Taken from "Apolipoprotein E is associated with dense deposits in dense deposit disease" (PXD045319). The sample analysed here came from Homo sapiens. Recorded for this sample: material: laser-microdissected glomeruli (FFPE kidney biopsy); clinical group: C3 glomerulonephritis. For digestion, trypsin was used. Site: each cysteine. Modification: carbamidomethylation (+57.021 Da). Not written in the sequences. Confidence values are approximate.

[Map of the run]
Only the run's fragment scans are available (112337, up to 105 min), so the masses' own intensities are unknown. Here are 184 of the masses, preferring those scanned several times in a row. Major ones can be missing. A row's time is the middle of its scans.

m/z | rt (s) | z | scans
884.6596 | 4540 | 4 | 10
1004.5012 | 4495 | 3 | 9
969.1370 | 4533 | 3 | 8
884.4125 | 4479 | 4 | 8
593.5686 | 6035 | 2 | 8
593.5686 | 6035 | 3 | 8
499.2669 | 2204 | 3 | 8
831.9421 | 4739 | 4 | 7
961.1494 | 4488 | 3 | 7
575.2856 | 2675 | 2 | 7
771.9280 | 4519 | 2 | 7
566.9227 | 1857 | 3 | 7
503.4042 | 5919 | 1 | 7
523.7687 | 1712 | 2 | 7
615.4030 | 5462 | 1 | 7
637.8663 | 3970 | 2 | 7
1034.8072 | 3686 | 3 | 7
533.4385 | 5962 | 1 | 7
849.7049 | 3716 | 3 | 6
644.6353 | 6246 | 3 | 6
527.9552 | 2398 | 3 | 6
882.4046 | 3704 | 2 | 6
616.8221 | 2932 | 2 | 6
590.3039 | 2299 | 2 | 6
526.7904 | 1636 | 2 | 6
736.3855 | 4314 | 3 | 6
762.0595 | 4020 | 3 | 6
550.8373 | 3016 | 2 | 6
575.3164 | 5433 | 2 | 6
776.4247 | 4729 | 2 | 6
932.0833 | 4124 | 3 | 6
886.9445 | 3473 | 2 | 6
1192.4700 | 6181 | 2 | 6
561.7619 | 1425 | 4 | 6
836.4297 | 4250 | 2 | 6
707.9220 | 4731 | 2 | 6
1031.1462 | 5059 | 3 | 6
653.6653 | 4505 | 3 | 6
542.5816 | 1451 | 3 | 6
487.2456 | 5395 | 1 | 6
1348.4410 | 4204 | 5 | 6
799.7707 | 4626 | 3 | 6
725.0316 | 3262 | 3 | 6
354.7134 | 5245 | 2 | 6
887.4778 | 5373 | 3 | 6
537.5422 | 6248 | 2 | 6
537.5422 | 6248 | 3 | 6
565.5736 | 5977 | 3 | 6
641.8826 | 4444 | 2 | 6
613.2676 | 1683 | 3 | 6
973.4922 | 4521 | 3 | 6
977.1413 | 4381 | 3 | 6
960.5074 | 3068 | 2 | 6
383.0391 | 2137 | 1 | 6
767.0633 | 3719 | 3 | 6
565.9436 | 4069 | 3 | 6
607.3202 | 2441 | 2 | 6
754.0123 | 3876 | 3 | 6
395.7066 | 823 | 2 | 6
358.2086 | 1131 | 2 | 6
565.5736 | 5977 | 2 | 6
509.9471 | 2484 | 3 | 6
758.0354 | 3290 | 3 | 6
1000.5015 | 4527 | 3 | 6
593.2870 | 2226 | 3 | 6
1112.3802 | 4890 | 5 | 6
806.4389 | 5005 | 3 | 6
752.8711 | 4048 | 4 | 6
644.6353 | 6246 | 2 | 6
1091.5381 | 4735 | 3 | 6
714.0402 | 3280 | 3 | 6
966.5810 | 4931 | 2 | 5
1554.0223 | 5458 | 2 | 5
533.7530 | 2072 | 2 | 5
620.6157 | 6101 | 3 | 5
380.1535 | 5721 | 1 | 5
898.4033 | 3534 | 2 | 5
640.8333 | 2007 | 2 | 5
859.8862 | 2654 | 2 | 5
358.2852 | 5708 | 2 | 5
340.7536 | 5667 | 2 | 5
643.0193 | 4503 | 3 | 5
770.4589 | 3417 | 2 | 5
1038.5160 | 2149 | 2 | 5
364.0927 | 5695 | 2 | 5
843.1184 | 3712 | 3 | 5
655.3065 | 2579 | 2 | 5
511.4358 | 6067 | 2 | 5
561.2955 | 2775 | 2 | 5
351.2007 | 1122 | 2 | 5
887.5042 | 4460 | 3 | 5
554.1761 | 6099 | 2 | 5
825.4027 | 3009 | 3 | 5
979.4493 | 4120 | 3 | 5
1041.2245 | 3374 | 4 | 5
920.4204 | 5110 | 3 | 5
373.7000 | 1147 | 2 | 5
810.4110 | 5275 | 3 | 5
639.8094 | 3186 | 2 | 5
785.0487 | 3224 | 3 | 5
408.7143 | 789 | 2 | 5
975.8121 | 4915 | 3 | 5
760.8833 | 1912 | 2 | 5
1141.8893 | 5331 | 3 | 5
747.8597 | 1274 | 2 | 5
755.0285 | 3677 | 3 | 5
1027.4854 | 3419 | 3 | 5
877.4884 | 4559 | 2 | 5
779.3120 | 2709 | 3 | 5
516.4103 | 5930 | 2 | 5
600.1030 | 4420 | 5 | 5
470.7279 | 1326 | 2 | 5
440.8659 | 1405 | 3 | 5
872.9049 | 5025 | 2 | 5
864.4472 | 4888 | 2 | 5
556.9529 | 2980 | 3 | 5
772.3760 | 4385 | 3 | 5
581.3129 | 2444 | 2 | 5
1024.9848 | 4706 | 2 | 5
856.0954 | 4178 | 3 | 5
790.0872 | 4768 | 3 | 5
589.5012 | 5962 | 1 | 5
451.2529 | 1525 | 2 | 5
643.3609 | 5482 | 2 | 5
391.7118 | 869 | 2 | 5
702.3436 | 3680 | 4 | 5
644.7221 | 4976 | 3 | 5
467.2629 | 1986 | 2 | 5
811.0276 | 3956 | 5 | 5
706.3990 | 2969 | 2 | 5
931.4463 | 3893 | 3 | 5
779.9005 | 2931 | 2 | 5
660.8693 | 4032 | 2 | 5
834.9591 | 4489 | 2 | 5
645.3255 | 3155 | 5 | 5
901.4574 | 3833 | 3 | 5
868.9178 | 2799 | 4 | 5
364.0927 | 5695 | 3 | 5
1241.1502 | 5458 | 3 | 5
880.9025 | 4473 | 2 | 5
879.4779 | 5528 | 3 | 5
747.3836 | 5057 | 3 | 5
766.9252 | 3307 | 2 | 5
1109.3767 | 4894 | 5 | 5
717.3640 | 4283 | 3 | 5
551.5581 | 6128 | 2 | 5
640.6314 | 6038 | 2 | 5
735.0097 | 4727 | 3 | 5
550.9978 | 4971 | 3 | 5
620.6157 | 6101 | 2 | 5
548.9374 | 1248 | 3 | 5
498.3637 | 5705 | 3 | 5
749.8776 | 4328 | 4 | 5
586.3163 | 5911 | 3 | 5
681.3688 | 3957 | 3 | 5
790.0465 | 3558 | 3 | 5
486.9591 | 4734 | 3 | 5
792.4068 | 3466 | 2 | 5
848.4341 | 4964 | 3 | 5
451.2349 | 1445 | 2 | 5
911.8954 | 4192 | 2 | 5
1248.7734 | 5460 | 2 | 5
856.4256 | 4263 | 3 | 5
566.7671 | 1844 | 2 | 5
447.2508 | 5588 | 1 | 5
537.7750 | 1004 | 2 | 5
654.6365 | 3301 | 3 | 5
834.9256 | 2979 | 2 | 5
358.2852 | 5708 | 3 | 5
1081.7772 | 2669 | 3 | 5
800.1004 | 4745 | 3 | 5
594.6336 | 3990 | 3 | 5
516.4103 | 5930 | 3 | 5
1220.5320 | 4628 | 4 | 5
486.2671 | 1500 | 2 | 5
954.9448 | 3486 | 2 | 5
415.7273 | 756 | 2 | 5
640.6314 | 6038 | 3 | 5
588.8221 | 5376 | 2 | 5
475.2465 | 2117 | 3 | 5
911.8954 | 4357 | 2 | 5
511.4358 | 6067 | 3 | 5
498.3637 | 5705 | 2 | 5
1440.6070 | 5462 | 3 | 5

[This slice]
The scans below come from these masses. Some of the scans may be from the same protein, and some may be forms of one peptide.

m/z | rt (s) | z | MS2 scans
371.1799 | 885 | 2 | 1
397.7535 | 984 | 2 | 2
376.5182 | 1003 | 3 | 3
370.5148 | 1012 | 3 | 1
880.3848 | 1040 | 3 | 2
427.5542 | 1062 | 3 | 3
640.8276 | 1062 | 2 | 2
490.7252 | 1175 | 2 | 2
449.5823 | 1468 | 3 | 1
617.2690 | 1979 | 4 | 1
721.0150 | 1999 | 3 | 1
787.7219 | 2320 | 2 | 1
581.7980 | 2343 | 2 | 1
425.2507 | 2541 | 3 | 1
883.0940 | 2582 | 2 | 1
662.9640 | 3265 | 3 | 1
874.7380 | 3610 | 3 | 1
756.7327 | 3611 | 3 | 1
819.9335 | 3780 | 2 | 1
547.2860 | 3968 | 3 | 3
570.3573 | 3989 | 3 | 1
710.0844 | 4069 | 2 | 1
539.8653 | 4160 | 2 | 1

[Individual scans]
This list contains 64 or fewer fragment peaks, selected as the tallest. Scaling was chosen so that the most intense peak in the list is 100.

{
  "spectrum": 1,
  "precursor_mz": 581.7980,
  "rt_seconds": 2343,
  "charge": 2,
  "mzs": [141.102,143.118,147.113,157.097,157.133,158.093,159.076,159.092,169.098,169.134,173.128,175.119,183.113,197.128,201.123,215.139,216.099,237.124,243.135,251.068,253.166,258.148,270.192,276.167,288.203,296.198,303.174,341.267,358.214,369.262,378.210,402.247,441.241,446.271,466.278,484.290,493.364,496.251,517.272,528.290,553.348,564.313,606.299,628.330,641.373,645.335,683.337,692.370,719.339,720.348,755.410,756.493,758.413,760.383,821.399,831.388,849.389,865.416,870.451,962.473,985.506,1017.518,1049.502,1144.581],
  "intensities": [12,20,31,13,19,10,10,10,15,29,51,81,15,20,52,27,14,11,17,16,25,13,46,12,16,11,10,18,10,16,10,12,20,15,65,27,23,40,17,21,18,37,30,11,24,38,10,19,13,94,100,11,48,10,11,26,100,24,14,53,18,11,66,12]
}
Interpreted peaks: y1-NH3 158.093; a2 173.128; y1 175.119; b2-H2O 183.113; b2 201.123; y2 276.167; b3-H2O 296.198; y4 446.271; y5 606.299; y6 720.348; y7 849.389; y8 962.473; y9 1049.502
Ranking:
  LSLENCGLTR 0.99

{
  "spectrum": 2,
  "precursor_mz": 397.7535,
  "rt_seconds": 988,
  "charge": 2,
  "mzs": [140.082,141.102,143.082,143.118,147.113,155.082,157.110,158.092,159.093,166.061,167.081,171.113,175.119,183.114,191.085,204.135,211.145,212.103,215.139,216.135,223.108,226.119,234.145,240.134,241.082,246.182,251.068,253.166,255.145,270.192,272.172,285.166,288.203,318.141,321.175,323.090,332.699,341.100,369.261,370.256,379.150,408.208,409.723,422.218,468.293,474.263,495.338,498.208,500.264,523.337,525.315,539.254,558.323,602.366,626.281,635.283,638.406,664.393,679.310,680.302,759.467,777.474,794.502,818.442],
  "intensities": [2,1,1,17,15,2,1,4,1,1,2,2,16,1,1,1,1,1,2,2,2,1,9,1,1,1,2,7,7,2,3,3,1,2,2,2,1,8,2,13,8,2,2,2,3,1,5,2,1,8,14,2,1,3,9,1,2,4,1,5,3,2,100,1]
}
Interpreted peaks: y1-H2O 157.110; y1-NH3 158.092; y1 175.119; b2-NH3 253.166; y2-NH3 255.145; b2 270.192; y2 272.172; y6-NH3^2 332.699; y4 468.293; a5 495.338; b5 523.337; y5 525.315; y6-NH3 664.393; precursor 794.502
Ranking:
  LRGPVPR 0.95

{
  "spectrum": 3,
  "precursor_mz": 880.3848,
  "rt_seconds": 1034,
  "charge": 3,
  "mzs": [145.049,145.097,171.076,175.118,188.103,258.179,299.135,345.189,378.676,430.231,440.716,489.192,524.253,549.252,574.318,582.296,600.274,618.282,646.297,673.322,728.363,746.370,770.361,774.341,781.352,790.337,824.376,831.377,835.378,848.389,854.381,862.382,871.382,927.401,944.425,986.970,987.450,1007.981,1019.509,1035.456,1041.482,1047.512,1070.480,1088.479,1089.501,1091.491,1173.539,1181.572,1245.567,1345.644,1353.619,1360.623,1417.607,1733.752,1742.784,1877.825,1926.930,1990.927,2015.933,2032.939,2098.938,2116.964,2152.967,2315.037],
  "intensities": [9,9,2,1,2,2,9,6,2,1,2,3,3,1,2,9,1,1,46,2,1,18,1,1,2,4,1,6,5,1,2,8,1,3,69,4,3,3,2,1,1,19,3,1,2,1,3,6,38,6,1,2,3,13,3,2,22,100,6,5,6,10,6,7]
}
Interpreted peaks: no assignments
Ranking: unidentified

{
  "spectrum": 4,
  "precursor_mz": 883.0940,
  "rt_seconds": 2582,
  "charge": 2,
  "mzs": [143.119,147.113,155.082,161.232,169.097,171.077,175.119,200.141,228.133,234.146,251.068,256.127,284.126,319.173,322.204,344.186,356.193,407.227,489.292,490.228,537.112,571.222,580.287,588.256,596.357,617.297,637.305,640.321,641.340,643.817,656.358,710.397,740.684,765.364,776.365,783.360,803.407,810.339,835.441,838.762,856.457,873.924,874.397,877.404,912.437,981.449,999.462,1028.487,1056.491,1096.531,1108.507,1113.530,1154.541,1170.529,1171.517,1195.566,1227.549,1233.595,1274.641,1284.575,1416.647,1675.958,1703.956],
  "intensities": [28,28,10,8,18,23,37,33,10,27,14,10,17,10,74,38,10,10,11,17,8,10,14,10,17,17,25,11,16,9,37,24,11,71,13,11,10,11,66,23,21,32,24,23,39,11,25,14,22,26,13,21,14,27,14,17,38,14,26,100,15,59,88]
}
Interpreted peaks: no assignments
Ranking: unknown

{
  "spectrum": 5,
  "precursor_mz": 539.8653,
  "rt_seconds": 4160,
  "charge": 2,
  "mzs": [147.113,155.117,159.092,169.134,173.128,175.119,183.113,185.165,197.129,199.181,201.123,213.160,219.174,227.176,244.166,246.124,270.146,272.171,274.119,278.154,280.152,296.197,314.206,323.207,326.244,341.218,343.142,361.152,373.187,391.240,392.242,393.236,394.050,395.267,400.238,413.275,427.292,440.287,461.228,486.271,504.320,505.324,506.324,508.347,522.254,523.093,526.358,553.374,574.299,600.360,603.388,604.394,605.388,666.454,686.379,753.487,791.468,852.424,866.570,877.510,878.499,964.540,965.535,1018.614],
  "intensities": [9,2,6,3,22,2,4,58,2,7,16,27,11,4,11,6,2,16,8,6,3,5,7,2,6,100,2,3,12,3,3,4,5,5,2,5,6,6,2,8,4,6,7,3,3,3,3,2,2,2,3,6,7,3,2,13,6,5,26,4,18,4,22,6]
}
Interpreted peaks: y1 147.113; int. VP-CO 169.134; int. LS-CO 173.128; int. LS-H2O 183.113; a2 185.165; int. VP 197.129; int. IL-CO 199.181; int. LS 201.123; b2 213.160; int. IL 227.176; y2 244.166; int. ILS-H2O 296.197; int. ILS 314.206; y3-H2O 323.207; b3 326.244; y3 341.218; b4-H2O 395.267; b4 413.275; int. ILSI 427.292; y4 440.287; b5-H2O 508.347; b5 526.358; y5 553.374; y6 666.454; y7 753.487; y8 866.570
Ranking:
  VILSILVPPK 0.99

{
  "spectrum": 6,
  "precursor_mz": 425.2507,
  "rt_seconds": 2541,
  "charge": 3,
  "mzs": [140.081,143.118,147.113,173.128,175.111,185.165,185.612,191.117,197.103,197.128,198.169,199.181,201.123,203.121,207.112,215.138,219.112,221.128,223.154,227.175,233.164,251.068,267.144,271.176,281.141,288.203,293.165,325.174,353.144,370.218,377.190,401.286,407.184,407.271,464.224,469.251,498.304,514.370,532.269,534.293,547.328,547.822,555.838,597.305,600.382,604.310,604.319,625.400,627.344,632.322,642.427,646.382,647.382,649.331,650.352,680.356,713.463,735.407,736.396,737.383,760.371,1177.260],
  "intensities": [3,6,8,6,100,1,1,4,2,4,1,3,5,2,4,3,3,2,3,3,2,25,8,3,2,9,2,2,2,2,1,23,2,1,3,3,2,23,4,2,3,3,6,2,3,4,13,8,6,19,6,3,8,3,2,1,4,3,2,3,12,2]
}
Interpreted peaks: y2-NH3 271.176; b5^2 281.141; y2 288.203; b3 377.190; y3 401.286; b4 464.224; y4 514.370; y10-NH3^2 547.328; y10^2 555.838; y5-NH3 625.400; y5 642.427; y6 713.463; b7 760.371
Ranking:
  YGRSPAQILLR 0.99

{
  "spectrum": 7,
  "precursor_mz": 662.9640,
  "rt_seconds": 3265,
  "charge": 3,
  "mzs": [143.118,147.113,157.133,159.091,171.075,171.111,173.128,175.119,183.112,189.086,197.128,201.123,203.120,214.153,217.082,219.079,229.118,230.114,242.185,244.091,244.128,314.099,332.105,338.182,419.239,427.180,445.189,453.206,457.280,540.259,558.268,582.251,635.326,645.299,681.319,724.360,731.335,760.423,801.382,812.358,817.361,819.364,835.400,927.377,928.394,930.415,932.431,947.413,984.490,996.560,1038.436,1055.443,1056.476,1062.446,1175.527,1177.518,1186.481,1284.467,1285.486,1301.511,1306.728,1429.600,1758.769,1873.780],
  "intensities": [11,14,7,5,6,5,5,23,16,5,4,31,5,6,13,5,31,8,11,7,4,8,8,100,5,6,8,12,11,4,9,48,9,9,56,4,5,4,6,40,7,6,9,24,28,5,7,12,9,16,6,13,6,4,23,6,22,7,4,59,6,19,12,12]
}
Interpreted peaks: y1 175.119; int. SE-CO 189.086; a2 201.123; int. SE 217.082; b2 229.118; int. LK 242.185; int. QD 244.091; int. KN[+0.9840] 244.128; int. DSE-H2O 314.099; int. DSE 332.105; y2 338.182; b4-H2O 427.180; b4 445.189; y3 453.206; b5-H2O 540.259; b5 558.268; y4 582.251; y5 681.319; y6 812.358; y7 927.377; y15-H2O^2 928.394; b8 932.431; y8-NH3 1038.436; y8 1055.443; b10 1175.527; y9 1186.481; y10-NH3 1284.467; y10 1301.511; y11 1429.600; y14 1758.769; y15 1873.780
Ranking:
  LDSELKN[+0.9840]MQDMVEDYR 0.99

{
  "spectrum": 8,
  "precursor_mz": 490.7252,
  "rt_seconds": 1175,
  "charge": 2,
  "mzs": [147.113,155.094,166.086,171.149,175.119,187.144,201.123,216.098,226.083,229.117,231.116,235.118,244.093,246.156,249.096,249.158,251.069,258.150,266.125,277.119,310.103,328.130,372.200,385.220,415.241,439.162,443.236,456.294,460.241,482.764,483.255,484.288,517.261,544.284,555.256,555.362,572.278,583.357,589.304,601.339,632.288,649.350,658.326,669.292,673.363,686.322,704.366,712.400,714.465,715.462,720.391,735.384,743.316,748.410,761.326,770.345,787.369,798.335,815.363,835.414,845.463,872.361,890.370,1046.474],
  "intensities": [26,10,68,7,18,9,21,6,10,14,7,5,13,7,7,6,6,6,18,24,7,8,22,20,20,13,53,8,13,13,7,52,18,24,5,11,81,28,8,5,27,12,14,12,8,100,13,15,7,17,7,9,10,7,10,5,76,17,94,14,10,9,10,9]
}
Interpreted peaks: y1 166.086; y2-H2O 277.119; b3 372.200; a4 415.241; b4 443.236; a5 544.284; b5-NH3 555.256; b5 572.278; a6 658.326; b6-NH3 669.292; b6 686.322; a7 787.369; b7-NH3 798.335; b7 815.363
Ranking:
  RTNAENEF 0.98

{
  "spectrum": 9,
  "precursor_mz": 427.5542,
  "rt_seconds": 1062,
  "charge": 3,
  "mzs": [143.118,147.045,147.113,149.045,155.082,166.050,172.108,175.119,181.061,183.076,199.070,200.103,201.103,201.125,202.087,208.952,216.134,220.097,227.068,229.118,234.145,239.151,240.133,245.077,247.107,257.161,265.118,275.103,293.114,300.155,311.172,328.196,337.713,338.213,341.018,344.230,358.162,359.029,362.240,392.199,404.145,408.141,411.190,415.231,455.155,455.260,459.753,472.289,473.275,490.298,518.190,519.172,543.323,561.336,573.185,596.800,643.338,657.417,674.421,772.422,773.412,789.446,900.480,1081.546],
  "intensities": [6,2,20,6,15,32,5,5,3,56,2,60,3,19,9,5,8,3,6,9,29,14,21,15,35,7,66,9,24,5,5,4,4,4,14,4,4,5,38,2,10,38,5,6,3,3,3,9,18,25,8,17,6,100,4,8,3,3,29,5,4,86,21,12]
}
Interpreted peaks: y1 147.113; a2 172.108; b2-NH3 183.076; b2 200.103; int. DI-CO 201.125; y2-H2O 216.134; int. ED-H2O 227.068; int. DI 229.118; y2 234.145; int. ED 245.077; int. QK 257.161; int. YE-CO 265.118; int. YE-H2O 275.103; int. YE 293.114; int. DIA 300.155; int. AQK 328.196; y6^2 337.713; y3-H2O 344.230; int. EDI 358.162; y3 362.240; int. YED 408.141; int. AQKS 415.231; y8^2 459.753; y4-H2O 472.289; y4-NH3 473.275; y4 490.298; y5-H2O 543.323; y5 561.336; y10-NH3^2 596.800; y6 674.421; y7-NH3 772.422; y7 789.446; y8-H2O 900.480; y9 1081.546
Ranking:
  AQYEDIAQKSK 0.99

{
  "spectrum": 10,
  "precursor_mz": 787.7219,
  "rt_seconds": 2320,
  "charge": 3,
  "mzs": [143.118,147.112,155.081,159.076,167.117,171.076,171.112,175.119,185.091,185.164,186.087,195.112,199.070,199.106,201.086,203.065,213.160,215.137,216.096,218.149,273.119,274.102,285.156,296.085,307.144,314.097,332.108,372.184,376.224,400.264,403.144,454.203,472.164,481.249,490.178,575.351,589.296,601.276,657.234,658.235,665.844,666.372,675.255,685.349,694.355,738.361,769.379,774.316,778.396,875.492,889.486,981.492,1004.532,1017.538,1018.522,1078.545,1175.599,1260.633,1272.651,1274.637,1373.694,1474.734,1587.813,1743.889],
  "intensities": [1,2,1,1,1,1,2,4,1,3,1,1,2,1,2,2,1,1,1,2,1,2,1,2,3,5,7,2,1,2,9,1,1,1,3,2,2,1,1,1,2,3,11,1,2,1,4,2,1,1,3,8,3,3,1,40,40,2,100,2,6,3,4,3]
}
Interpreted peaks: int. AS 159.076; int. PP-CO 167.117; int. TP-CO 171.112; y1 175.119; int. PS 185.091; int. VI-CO 185.164; int. QG 186.087; int. PP 195.112; b2-H2O 199.070; int. TP 199.106; int. SD 203.065; int. VI 213.160; int. IT 215.137; int. SQ 216.096; int. SQG 273.119; int. SDA 274.102; y4^2 285.156; b3-H2O 314.097; b3 332.108; int. SQGV 372.184; b4 403.144; b5-H2O 472.164; b5 490.178; b7-NH3 658.235; y5 666.372; b7 675.255; b8 774.316; y8 981.492; y9 1078.545; y10 1175.599; y11 1272.651; y12 1373.694; y13 1474.734; y14 1587.813
Ranking:
  [+42.0106]-SSDASQGVITTPPPPSMPHKER 0.99

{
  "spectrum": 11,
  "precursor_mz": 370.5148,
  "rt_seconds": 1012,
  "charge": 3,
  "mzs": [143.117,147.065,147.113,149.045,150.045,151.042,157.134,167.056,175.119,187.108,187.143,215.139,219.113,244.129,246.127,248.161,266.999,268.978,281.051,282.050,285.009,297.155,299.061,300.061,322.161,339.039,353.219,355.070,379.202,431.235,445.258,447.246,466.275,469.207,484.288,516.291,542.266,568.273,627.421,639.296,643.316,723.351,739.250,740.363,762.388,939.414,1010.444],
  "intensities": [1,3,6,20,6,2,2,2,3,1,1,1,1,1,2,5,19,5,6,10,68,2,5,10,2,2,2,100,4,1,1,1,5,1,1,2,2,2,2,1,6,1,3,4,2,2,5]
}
Interpreted peaks: y1 147.113; b2 244.129; y2 248.161; y3 379.202; y4 542.266; b6 568.273
Ranking:
  KDVD[-18.0106]GAYMTK 0.35
  none of these 0.65

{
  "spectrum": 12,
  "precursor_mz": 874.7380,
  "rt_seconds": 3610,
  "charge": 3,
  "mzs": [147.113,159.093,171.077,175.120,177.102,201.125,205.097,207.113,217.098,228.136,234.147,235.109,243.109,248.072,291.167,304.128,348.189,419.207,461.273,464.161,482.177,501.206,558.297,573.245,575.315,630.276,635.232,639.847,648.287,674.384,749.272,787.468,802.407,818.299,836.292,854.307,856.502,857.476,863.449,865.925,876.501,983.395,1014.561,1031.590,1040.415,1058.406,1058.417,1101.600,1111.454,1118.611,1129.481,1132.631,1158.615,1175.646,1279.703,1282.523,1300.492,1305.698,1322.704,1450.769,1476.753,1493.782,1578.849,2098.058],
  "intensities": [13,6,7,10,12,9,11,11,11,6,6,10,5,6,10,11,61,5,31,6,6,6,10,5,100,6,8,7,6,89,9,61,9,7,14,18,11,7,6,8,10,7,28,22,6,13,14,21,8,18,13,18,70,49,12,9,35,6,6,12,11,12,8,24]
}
Interpreted peaks: y1 147.113; int. FG-CO 177.102; int. SL 201.125; int. FG 205.097; a2 207.113; b2-H2O 217.098; int. NL 228.136; y2 234.147; b2 235.109; int. GAGG 243.109; int. SC 248.072; y3 291.167; b3-H2O 304.128; y4 348.189; y5 461.273; b4-H2O 464.161; b4 482.177; y6-NH3 558.297; y6 575.315; b7-H2O 635.232; y7 674.384; b9-H2O 749.272; y8 787.468; y18-H2O^2 802.407; b10-H2O 836.292; b10 854.307; y9-H2O 856.502; y9-NH3 857.476; y10-NH3 1014.561; y10 1031.590; b12 1058.406; y11-NH3 1101.600; y11 1118.611; b25-NH3^2 1129.481; y12-NH3 1158.615; y12 1175.646; b16 1300.492; y13-NH3 1305.698; y13 1322.704; y16-NH3 1476.753; y16 1493.782
Ranking:
  FSSCGGGGGSFGAGGGFGSR[+0.9840]SLVNLGGSK 0.90

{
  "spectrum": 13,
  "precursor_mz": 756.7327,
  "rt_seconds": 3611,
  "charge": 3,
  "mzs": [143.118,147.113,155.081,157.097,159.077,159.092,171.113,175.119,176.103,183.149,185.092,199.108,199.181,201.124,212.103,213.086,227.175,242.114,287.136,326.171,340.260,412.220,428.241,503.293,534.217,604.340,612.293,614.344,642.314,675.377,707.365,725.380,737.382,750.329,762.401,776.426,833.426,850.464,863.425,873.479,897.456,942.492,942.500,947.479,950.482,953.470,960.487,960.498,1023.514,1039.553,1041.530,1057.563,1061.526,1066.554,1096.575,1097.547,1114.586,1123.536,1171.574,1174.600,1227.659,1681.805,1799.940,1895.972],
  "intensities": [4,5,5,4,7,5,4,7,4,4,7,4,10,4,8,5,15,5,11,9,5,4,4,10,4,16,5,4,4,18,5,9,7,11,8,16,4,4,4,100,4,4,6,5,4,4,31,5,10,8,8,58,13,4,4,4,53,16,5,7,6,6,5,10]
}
Interpreted peaks: int. LG-CO 143.118; int. GP 155.081; int. PS-CO 157.097; b2 159.077; int. LG 171.113; y1 175.119; int. PS 185.092; int. PT 199.108; int. PD 213.086; int. GPS 242.114; b3 287.136; int. PDL 326.171; y9-H2O^2 428.241; y5 503.293; y6 604.340; b6 612.293; y13^2 614.344; y7 675.377; b7-H2O 707.365; b7 725.380; y8 776.426; y9 873.479; y10-H2O 942.500; b11-H2O 1023.514; y11-H2O 1039.553; b11 1041.530; y11 1057.563; y12-H2O 1096.575; y12-NH3 1097.547; y12 1114.586; y13 1227.659
Ranking:
  TGQPDLLGTGTLGPSPTATGTLGR 0.99
Looks chimeric with: LLLINNAGSLGDVSK, charge 2, m/z 757.43; its peaks: y1 147.113; b2 227.175; b3 340.260; y8 762.401; y10 947.479; y11 1061.526; y12 1174.600

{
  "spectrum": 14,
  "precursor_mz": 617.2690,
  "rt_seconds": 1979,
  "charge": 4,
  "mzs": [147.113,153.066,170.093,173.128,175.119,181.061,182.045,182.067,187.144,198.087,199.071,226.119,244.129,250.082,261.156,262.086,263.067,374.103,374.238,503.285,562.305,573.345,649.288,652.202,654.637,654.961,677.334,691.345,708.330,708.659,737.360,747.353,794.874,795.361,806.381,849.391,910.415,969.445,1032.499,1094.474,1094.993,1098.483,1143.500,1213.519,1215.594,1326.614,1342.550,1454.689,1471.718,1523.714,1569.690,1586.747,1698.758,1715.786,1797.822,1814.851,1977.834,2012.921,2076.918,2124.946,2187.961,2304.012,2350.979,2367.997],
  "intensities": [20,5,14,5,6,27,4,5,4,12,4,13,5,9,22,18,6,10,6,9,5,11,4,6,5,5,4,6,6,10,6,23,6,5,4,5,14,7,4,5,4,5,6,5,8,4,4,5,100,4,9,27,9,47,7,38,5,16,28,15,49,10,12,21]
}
Interpreted peaks: y1 147.113; b2-CH4SO 198.087; y2-NH3 244.129; y2 261.156; b2 262.086; y3 374.238; y4 503.285; int. YRNK 562.305; b5 652.202; y15^3 654.637; y6 747.353; y13-H2O^2 849.391; y7 910.415; y17-NH3^2 1094.474; y11-NH3 1454.689; y11 1471.718; y12 1586.747; y13-NH3 1698.758; y13 1715.786; y14-NH3 1797.822; y14 1814.851; y16-CH4SO 2012.921; y16 2076.918; y17-NH3 2187.961
Ranking:
  NM[+15.9949]QDM[+15.9949]VEDYRNKYEDEINK 0.99

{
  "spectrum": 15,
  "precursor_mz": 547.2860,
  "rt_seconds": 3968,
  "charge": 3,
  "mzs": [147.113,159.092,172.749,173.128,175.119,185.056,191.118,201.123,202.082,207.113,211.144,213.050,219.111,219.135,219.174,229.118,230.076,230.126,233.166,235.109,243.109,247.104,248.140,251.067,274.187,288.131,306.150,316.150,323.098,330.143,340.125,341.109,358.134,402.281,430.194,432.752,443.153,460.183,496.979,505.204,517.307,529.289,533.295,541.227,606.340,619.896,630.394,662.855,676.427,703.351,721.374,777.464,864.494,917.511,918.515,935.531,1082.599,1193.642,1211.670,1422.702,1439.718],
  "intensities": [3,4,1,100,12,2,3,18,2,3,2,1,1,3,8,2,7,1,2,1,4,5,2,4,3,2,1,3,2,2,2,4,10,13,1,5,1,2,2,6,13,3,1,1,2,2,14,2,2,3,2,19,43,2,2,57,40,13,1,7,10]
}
Interpreted peaks: a2 173.128; y1 175.119; int. FA-CO 191.118; b2 201.123; int. N[+0.9840]N-CO 202.082; int. SF-CO 207.113; int. FA 219.111; int. LN[+0.9840] 229.118; int. N[+0.9840]N 230.076; int. SF 235.109; int. NQ 243.109; y2 274.187; b3 316.150; int. N[+0.9840]NQ 358.134; y3 402.281; b4 430.194; y7^2 432.752; int. N[+0.9840]NQF 505.204; y4 517.307; y9-NH3^2 533.295; b5-NH3 541.227; y5 630.394; y11^2 662.855; y6 777.464; y7 864.494; y8-H2O 917.511; y8-NH3 918.515; y8 935.531; y9 1082.599; y10-NH3 1193.642; y12-NH3 1422.702; y12 1439.718
Ranking:
  SLN[+0.9840]NQFASFIDKVR 0.99

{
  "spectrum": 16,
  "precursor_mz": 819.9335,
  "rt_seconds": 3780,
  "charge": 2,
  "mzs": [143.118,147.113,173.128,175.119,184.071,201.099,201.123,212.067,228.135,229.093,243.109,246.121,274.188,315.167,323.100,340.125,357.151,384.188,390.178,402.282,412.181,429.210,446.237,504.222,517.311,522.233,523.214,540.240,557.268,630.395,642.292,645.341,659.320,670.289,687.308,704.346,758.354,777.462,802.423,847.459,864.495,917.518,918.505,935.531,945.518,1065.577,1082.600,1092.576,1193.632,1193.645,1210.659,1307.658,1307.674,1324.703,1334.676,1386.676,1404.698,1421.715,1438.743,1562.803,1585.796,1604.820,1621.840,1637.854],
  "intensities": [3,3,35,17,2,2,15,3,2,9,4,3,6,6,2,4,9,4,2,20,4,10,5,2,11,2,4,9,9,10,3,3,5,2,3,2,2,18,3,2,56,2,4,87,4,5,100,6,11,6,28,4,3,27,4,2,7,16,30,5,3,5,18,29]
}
Compared with scan 15, this peptide measures about 0.98 Da lighter. The peaks in common include that scan's y2, y3, y4, y5, y6, y7, y8 and y9. Moved by the same mass: that scan's b3 to 315.167, b4 to 429.210, y12 to 1438.743.
Interpreted peaks: a2 173.128; y1 175.119; int. NN-CO 201.099; b2 201.123; int. LN 228.135; int. NN 229.093; int. NQ 243.109; y2 274.188; b3 315.167; int. NNQ 357.151; int. NQF 390.178; y3 402.282; b4-NH3 412.181; b4 429.210; int. NNQF 504.222; y4 517.311; b5-NH3 540.240; b5 557.268; y5 630.395; b6-NH3 687.308; b7-NH3 758.354; y6 777.462; y7 864.495; y8-H2O 917.518; y8-NH3 918.505; y8 935.531; y9-NH3 1065.577; y9 1082.600; y10-NH3 1193.632; y10 1210.659; y11-NH3 1307.674; y11 1324.703; y12-NH3 1421.715; y12 1438.743
Ranking:
  SLNNQFASFIDKVR 0.99

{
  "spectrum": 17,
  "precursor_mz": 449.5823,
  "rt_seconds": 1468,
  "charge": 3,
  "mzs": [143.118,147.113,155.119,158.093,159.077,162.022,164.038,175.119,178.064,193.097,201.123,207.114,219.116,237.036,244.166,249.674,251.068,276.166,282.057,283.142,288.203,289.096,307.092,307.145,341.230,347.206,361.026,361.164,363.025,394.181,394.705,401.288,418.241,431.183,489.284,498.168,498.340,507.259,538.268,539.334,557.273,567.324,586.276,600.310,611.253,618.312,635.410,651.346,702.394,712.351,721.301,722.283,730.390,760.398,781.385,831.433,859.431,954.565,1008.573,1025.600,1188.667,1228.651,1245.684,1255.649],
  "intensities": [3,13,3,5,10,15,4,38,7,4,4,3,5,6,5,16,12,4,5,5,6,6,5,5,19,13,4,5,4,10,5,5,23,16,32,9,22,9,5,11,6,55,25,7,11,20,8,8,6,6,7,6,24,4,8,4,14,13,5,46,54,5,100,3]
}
Interpreted peaks: y1-NH3 158.093; b2 159.077; y1 175.119; y4^2 249.674; y2 288.203; y3 401.288; y4 498.340; y7 954.565; y8-NH3 1008.573; y8 1025.600; y9 1188.667; y10-NH3 1228.651; y10 1245.684
Ranking:
  TGYAYRHPLIR 0.99
Looks chimeric with: RLAPEYEAAATR, charge 3, m/z 449.91; its peaks: y2 276.166; b3 341.230; y3 347.206; y4 418.241; b5 567.324; b6 730.390; y7 781.385; b7 859.431

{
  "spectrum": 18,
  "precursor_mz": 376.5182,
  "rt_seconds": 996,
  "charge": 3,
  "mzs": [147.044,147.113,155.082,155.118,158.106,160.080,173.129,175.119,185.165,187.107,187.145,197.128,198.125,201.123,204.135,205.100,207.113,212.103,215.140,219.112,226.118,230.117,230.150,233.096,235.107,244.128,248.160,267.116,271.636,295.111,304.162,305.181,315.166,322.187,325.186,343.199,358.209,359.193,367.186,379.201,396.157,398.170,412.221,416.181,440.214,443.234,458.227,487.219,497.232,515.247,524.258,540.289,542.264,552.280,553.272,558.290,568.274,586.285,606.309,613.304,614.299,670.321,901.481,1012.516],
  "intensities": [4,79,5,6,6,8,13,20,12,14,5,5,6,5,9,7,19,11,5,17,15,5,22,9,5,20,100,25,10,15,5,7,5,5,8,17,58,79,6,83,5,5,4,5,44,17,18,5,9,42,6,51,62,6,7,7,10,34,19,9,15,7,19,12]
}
Interpreted peaks: y1 147.113; int. MT-CO 205.100; int. AY-CO 207.113; b2-H2O 226.118; y2-H2O 230.150; int. MT 233.096; int. AY 235.107; b2 244.128; y2 248.160; int. YM-CO 267.116; y4^2 271.636; int. YM 295.111; b3-H2O 325.186; b3 343.199; y3 379.201; int. YMT 396.157; b4-H2O 440.214; b4 458.227; b5-H2O 497.232; b5 515.247; y4-H2O 524.258; y4 542.264; a6 558.290; b6-H2O 568.274; b6 586.285; y5 613.304; y6 670.321
Ranking:
  KDVDGAYMTK 0.99

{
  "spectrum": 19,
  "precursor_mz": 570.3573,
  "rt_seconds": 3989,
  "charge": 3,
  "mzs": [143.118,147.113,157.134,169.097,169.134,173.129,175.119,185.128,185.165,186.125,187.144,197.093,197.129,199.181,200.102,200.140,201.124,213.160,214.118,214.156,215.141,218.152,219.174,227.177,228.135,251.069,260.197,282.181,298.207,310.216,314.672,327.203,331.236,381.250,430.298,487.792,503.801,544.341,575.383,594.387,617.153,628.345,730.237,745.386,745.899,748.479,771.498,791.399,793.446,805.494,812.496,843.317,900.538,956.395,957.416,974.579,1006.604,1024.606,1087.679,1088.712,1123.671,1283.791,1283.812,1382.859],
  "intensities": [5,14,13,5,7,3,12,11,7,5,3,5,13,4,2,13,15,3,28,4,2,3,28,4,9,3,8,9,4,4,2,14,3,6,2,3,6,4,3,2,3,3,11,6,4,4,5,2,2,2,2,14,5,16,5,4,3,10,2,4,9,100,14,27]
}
Interpreted peaks: y1 147.113; int. IA-CO 157.134; int. VP-CO 169.134; int. IA 185.128; int. IV-CO 185.165; a2 186.125; int. TL-CO 187.144; b2-NH3 197.093; int. VP 197.129; int. NI-CO 200.140; int. IV 213.160; b2 214.118; int. AK[+14.0157] 214.156; int. TL 215.141; int. NI 228.135; y2 260.197; b3 327.203; int. PVIA 381.250; y9^2 487.792; y10^2 544.341; y5 575.383; y14^2 748.479; y15^2 805.494; y9 974.579; y10 1087.679; y12 1283.791; y13 1382.859
Ranking:
  VNIVPVIAK[+14.0157]ADTLTLK 0.75
  VNIVPVIAKAD[+14.0157]TLTLK 0.10
  none of these 0.15
The doubt is over which residue is modified.

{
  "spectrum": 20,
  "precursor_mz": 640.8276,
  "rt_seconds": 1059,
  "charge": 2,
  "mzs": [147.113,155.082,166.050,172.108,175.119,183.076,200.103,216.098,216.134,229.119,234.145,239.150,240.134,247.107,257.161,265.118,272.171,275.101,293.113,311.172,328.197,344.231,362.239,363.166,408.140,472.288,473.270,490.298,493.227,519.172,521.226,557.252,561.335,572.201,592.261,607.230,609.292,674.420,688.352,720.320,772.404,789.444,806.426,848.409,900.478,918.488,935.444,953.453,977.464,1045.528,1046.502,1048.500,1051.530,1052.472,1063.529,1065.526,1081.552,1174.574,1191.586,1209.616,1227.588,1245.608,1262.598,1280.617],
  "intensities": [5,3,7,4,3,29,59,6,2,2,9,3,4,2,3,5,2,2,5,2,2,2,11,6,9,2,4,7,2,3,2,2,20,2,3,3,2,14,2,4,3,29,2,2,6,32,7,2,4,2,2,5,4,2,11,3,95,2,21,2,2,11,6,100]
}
Same neutral mass as scan 9, in a different charge state and at about the same time. Shared peaks include scan 9's y1, y2, y3, y4, y5, y6, y7 and y9.
Interpreted peaks: y1 147.113; a2 172.108; b2-NH3 183.076; b2 200.103; y2-H2O 216.134; int. DI 229.119; y2 234.145; int. QK 257.161; int. YE-CO 265.118; int. YE-H2O 275.101; int. YE 293.113; int. AQK 328.197; y3-H2O 344.231; y3 362.239; b3 363.166; int. YED 408.140; y4-H2O 472.288; y4-NH3 473.270; y4 490.298; int. YEDI 521.226; y5 561.335; b5 607.230; y6 674.420; b6 720.320; y7 789.444; y8-H2O 900.478; y8 918.488; y9 1081.552; y10 1209.616
Ranking:
  AQYEDIAQKSK 0.99

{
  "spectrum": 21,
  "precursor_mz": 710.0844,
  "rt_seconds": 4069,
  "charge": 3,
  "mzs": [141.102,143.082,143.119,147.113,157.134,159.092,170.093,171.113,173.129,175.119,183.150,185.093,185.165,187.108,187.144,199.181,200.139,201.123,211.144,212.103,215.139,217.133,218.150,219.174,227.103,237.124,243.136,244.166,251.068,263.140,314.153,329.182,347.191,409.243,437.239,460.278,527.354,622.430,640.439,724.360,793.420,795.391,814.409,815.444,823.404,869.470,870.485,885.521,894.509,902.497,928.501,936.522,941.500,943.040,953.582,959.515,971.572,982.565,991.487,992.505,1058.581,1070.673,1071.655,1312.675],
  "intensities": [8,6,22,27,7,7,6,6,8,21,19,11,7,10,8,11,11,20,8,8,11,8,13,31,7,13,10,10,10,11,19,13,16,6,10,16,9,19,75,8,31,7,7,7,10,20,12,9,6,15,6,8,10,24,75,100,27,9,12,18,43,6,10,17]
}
Interpreted peaks: y1 147.113; int. IP-CO 183.150; int. SV 187.108; a2 199.181; y2-H2O 200.139; y2-NH3 201.123; int. IP 211.144; int. IE-CO 215.139; y2 218.150; int. IE 243.136; y3-H2O 329.182; y3 347.191; y4 460.278; b5 527.354; b6-H2O 622.430; b6 640.439; y8 902.497; y9-H2O 941.500; b9-H2O 953.582; y9 959.515; b19-H2O^2 982.565; y10 1058.581; b10 1070.673
Ranking:
  LLK[+14.0157]ASIPFSVVGSNQLIEAK 0.35
  none of these 0.65

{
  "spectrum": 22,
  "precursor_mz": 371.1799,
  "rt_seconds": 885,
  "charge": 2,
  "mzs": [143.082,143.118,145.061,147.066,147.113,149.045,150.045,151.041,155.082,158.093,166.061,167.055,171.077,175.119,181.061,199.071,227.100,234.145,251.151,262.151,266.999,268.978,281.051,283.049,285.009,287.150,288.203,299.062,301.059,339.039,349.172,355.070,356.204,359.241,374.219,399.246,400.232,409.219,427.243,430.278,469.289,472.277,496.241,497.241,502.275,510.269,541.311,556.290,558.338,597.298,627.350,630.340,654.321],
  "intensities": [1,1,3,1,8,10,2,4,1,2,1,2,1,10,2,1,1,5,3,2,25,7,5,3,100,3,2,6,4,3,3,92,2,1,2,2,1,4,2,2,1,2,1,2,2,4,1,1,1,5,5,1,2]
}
Interpreted peaks: b2 145.061; y1-NH3 158.093; y1 175.119; y2 262.151; y3 409.219; y4 510.269; y5 597.298; y6 654.321
Ranking:
  SGSTFSR 0.90

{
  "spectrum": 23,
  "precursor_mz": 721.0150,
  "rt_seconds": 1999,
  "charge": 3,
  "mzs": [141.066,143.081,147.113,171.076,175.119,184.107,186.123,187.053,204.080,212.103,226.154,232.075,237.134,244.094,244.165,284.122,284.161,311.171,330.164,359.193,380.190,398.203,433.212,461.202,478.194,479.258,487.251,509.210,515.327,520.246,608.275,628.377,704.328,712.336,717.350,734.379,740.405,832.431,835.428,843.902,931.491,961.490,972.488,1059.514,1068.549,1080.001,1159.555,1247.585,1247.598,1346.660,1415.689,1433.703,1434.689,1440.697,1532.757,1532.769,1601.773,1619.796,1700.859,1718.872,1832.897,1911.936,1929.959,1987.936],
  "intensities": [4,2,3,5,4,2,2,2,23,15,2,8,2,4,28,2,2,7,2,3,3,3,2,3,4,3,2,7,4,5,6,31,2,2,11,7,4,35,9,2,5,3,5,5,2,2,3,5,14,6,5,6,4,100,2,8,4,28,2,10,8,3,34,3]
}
Interpreted peaks: y1 175.119; a2 204.080; b2 232.075; int. PNV 311.171; int. TISG 359.193; int. PNVS 398.203; y5 433.212; y6 520.246; y15^2 717.350; y8 734.379; y9 835.428; y10 972.488; y11 1059.514; y13 1247.598; y14 1346.660; y15-H2O 1415.689; y15 1433.703; y16 1532.769; y17-H2O 1601.773; y17 1619.796; y18-H2O 1700.859; y18 1718.872; y19 1832.897; y20-H2O 1911.936; y20 1929.959
Ranking:
  CAPNVSVSVSTSHTTISGGGSR 0.99

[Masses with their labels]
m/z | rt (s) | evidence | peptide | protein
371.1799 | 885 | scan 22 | SGSTFSR | NPHS1
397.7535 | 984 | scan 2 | LRGPVPR | ITIH5
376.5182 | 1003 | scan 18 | KDVDGAYMTK | KRT1 (or a close relative), a contaminant
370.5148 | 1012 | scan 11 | KDVD[-18.0106]GAYMTK (only a guess) | KRT1 (or a close relative), a contaminant, if the peptide is right
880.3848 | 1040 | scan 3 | no label | -
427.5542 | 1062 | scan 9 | AQYEDIAQKSK | KRT1 (or a close relative), a contaminant
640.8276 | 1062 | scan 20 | AQYEDIAQKSK | KRT1 (or a close relative), a contaminant
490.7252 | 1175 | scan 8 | RTNAENEF | KRT1 (or a close relative), a contaminant
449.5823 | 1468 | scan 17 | TGYAYRHPLIR | ADD3
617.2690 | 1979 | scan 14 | NM[+15.9949]QDM[+15.9949]VEDYRNKYEDEINK | KRT1 (or a close relative), a contaminant
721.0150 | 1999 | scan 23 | CAPNVSVSVSTSHTTISGGGSR | KRT1 (or a close relative), a contaminant
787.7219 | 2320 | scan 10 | [+42.0106]-SSDASQGVITTPPPPSMPHKER | ADD3
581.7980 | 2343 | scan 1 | LSLENCGLTR | ITIH5
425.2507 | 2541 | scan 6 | YGRSPAQILLR | AKR1A1
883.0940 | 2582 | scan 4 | no label | -
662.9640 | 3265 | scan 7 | LDSELKN[+0.9840]MQDMVEDYR | KRT1 (or a close relative), a contaminant
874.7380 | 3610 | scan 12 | FSSCGGGGGSFGAGGGFGSR[+0.9840]SLVNLGGSK | KRT1 (or a close relative), a contaminant
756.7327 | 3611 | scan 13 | TGQPDLLGTGTLGPSPTATGTLGR | EVA1B
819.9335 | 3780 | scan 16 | SLNNQFASFIDKVR | KRT1 (or a close relative), a contaminant
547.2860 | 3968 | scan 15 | SLN[+0.9840]NQFASFIDKVR | KRT1 (or a close relative), a contaminant
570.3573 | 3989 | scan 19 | VNIVPVIAK[+14.0157]ADTLTLK (site uncertain) | SEPTIN2
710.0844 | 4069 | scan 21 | LLK[+14.0157]ASIPFSVVGSNQLIEAK (only a guess) | SEPTIN2, if the peptide is right
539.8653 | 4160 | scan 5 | VILSILVPPK | NPHS1

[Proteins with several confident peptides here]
- Scans 1 and 2: 2 peptides of Inter-alpha-trypsin inhibitor heavy chain H5 (ITIH5, Q86UX2). These scans cover residues 450-459 and 623-629 of its 942 residues.
- Scans 5 and 22: 2 peptides of Nephrin (NPHS1, O60500). These scans cover residues 127-136 and 505-511 of its 1241 residues.
- Scans 7, 8, 9, 12, 14, 15, 16, 18, 20 and 23: 8 peptides of Keratin, type II cytoskeletal 1 (KRT1, P04264), a common contaminant. These scans cover residues 46-74, 186-199, 252-284, 289-298, 356-366 and 497-518 of its 644 residues. Scan 11 may belong here too.
- Scans 10 and 17: 2 peptides of Gamma-adducin (ADD3, Q9UEY8). These scans cover residues 2-23 and 385-395 of its 706 residues.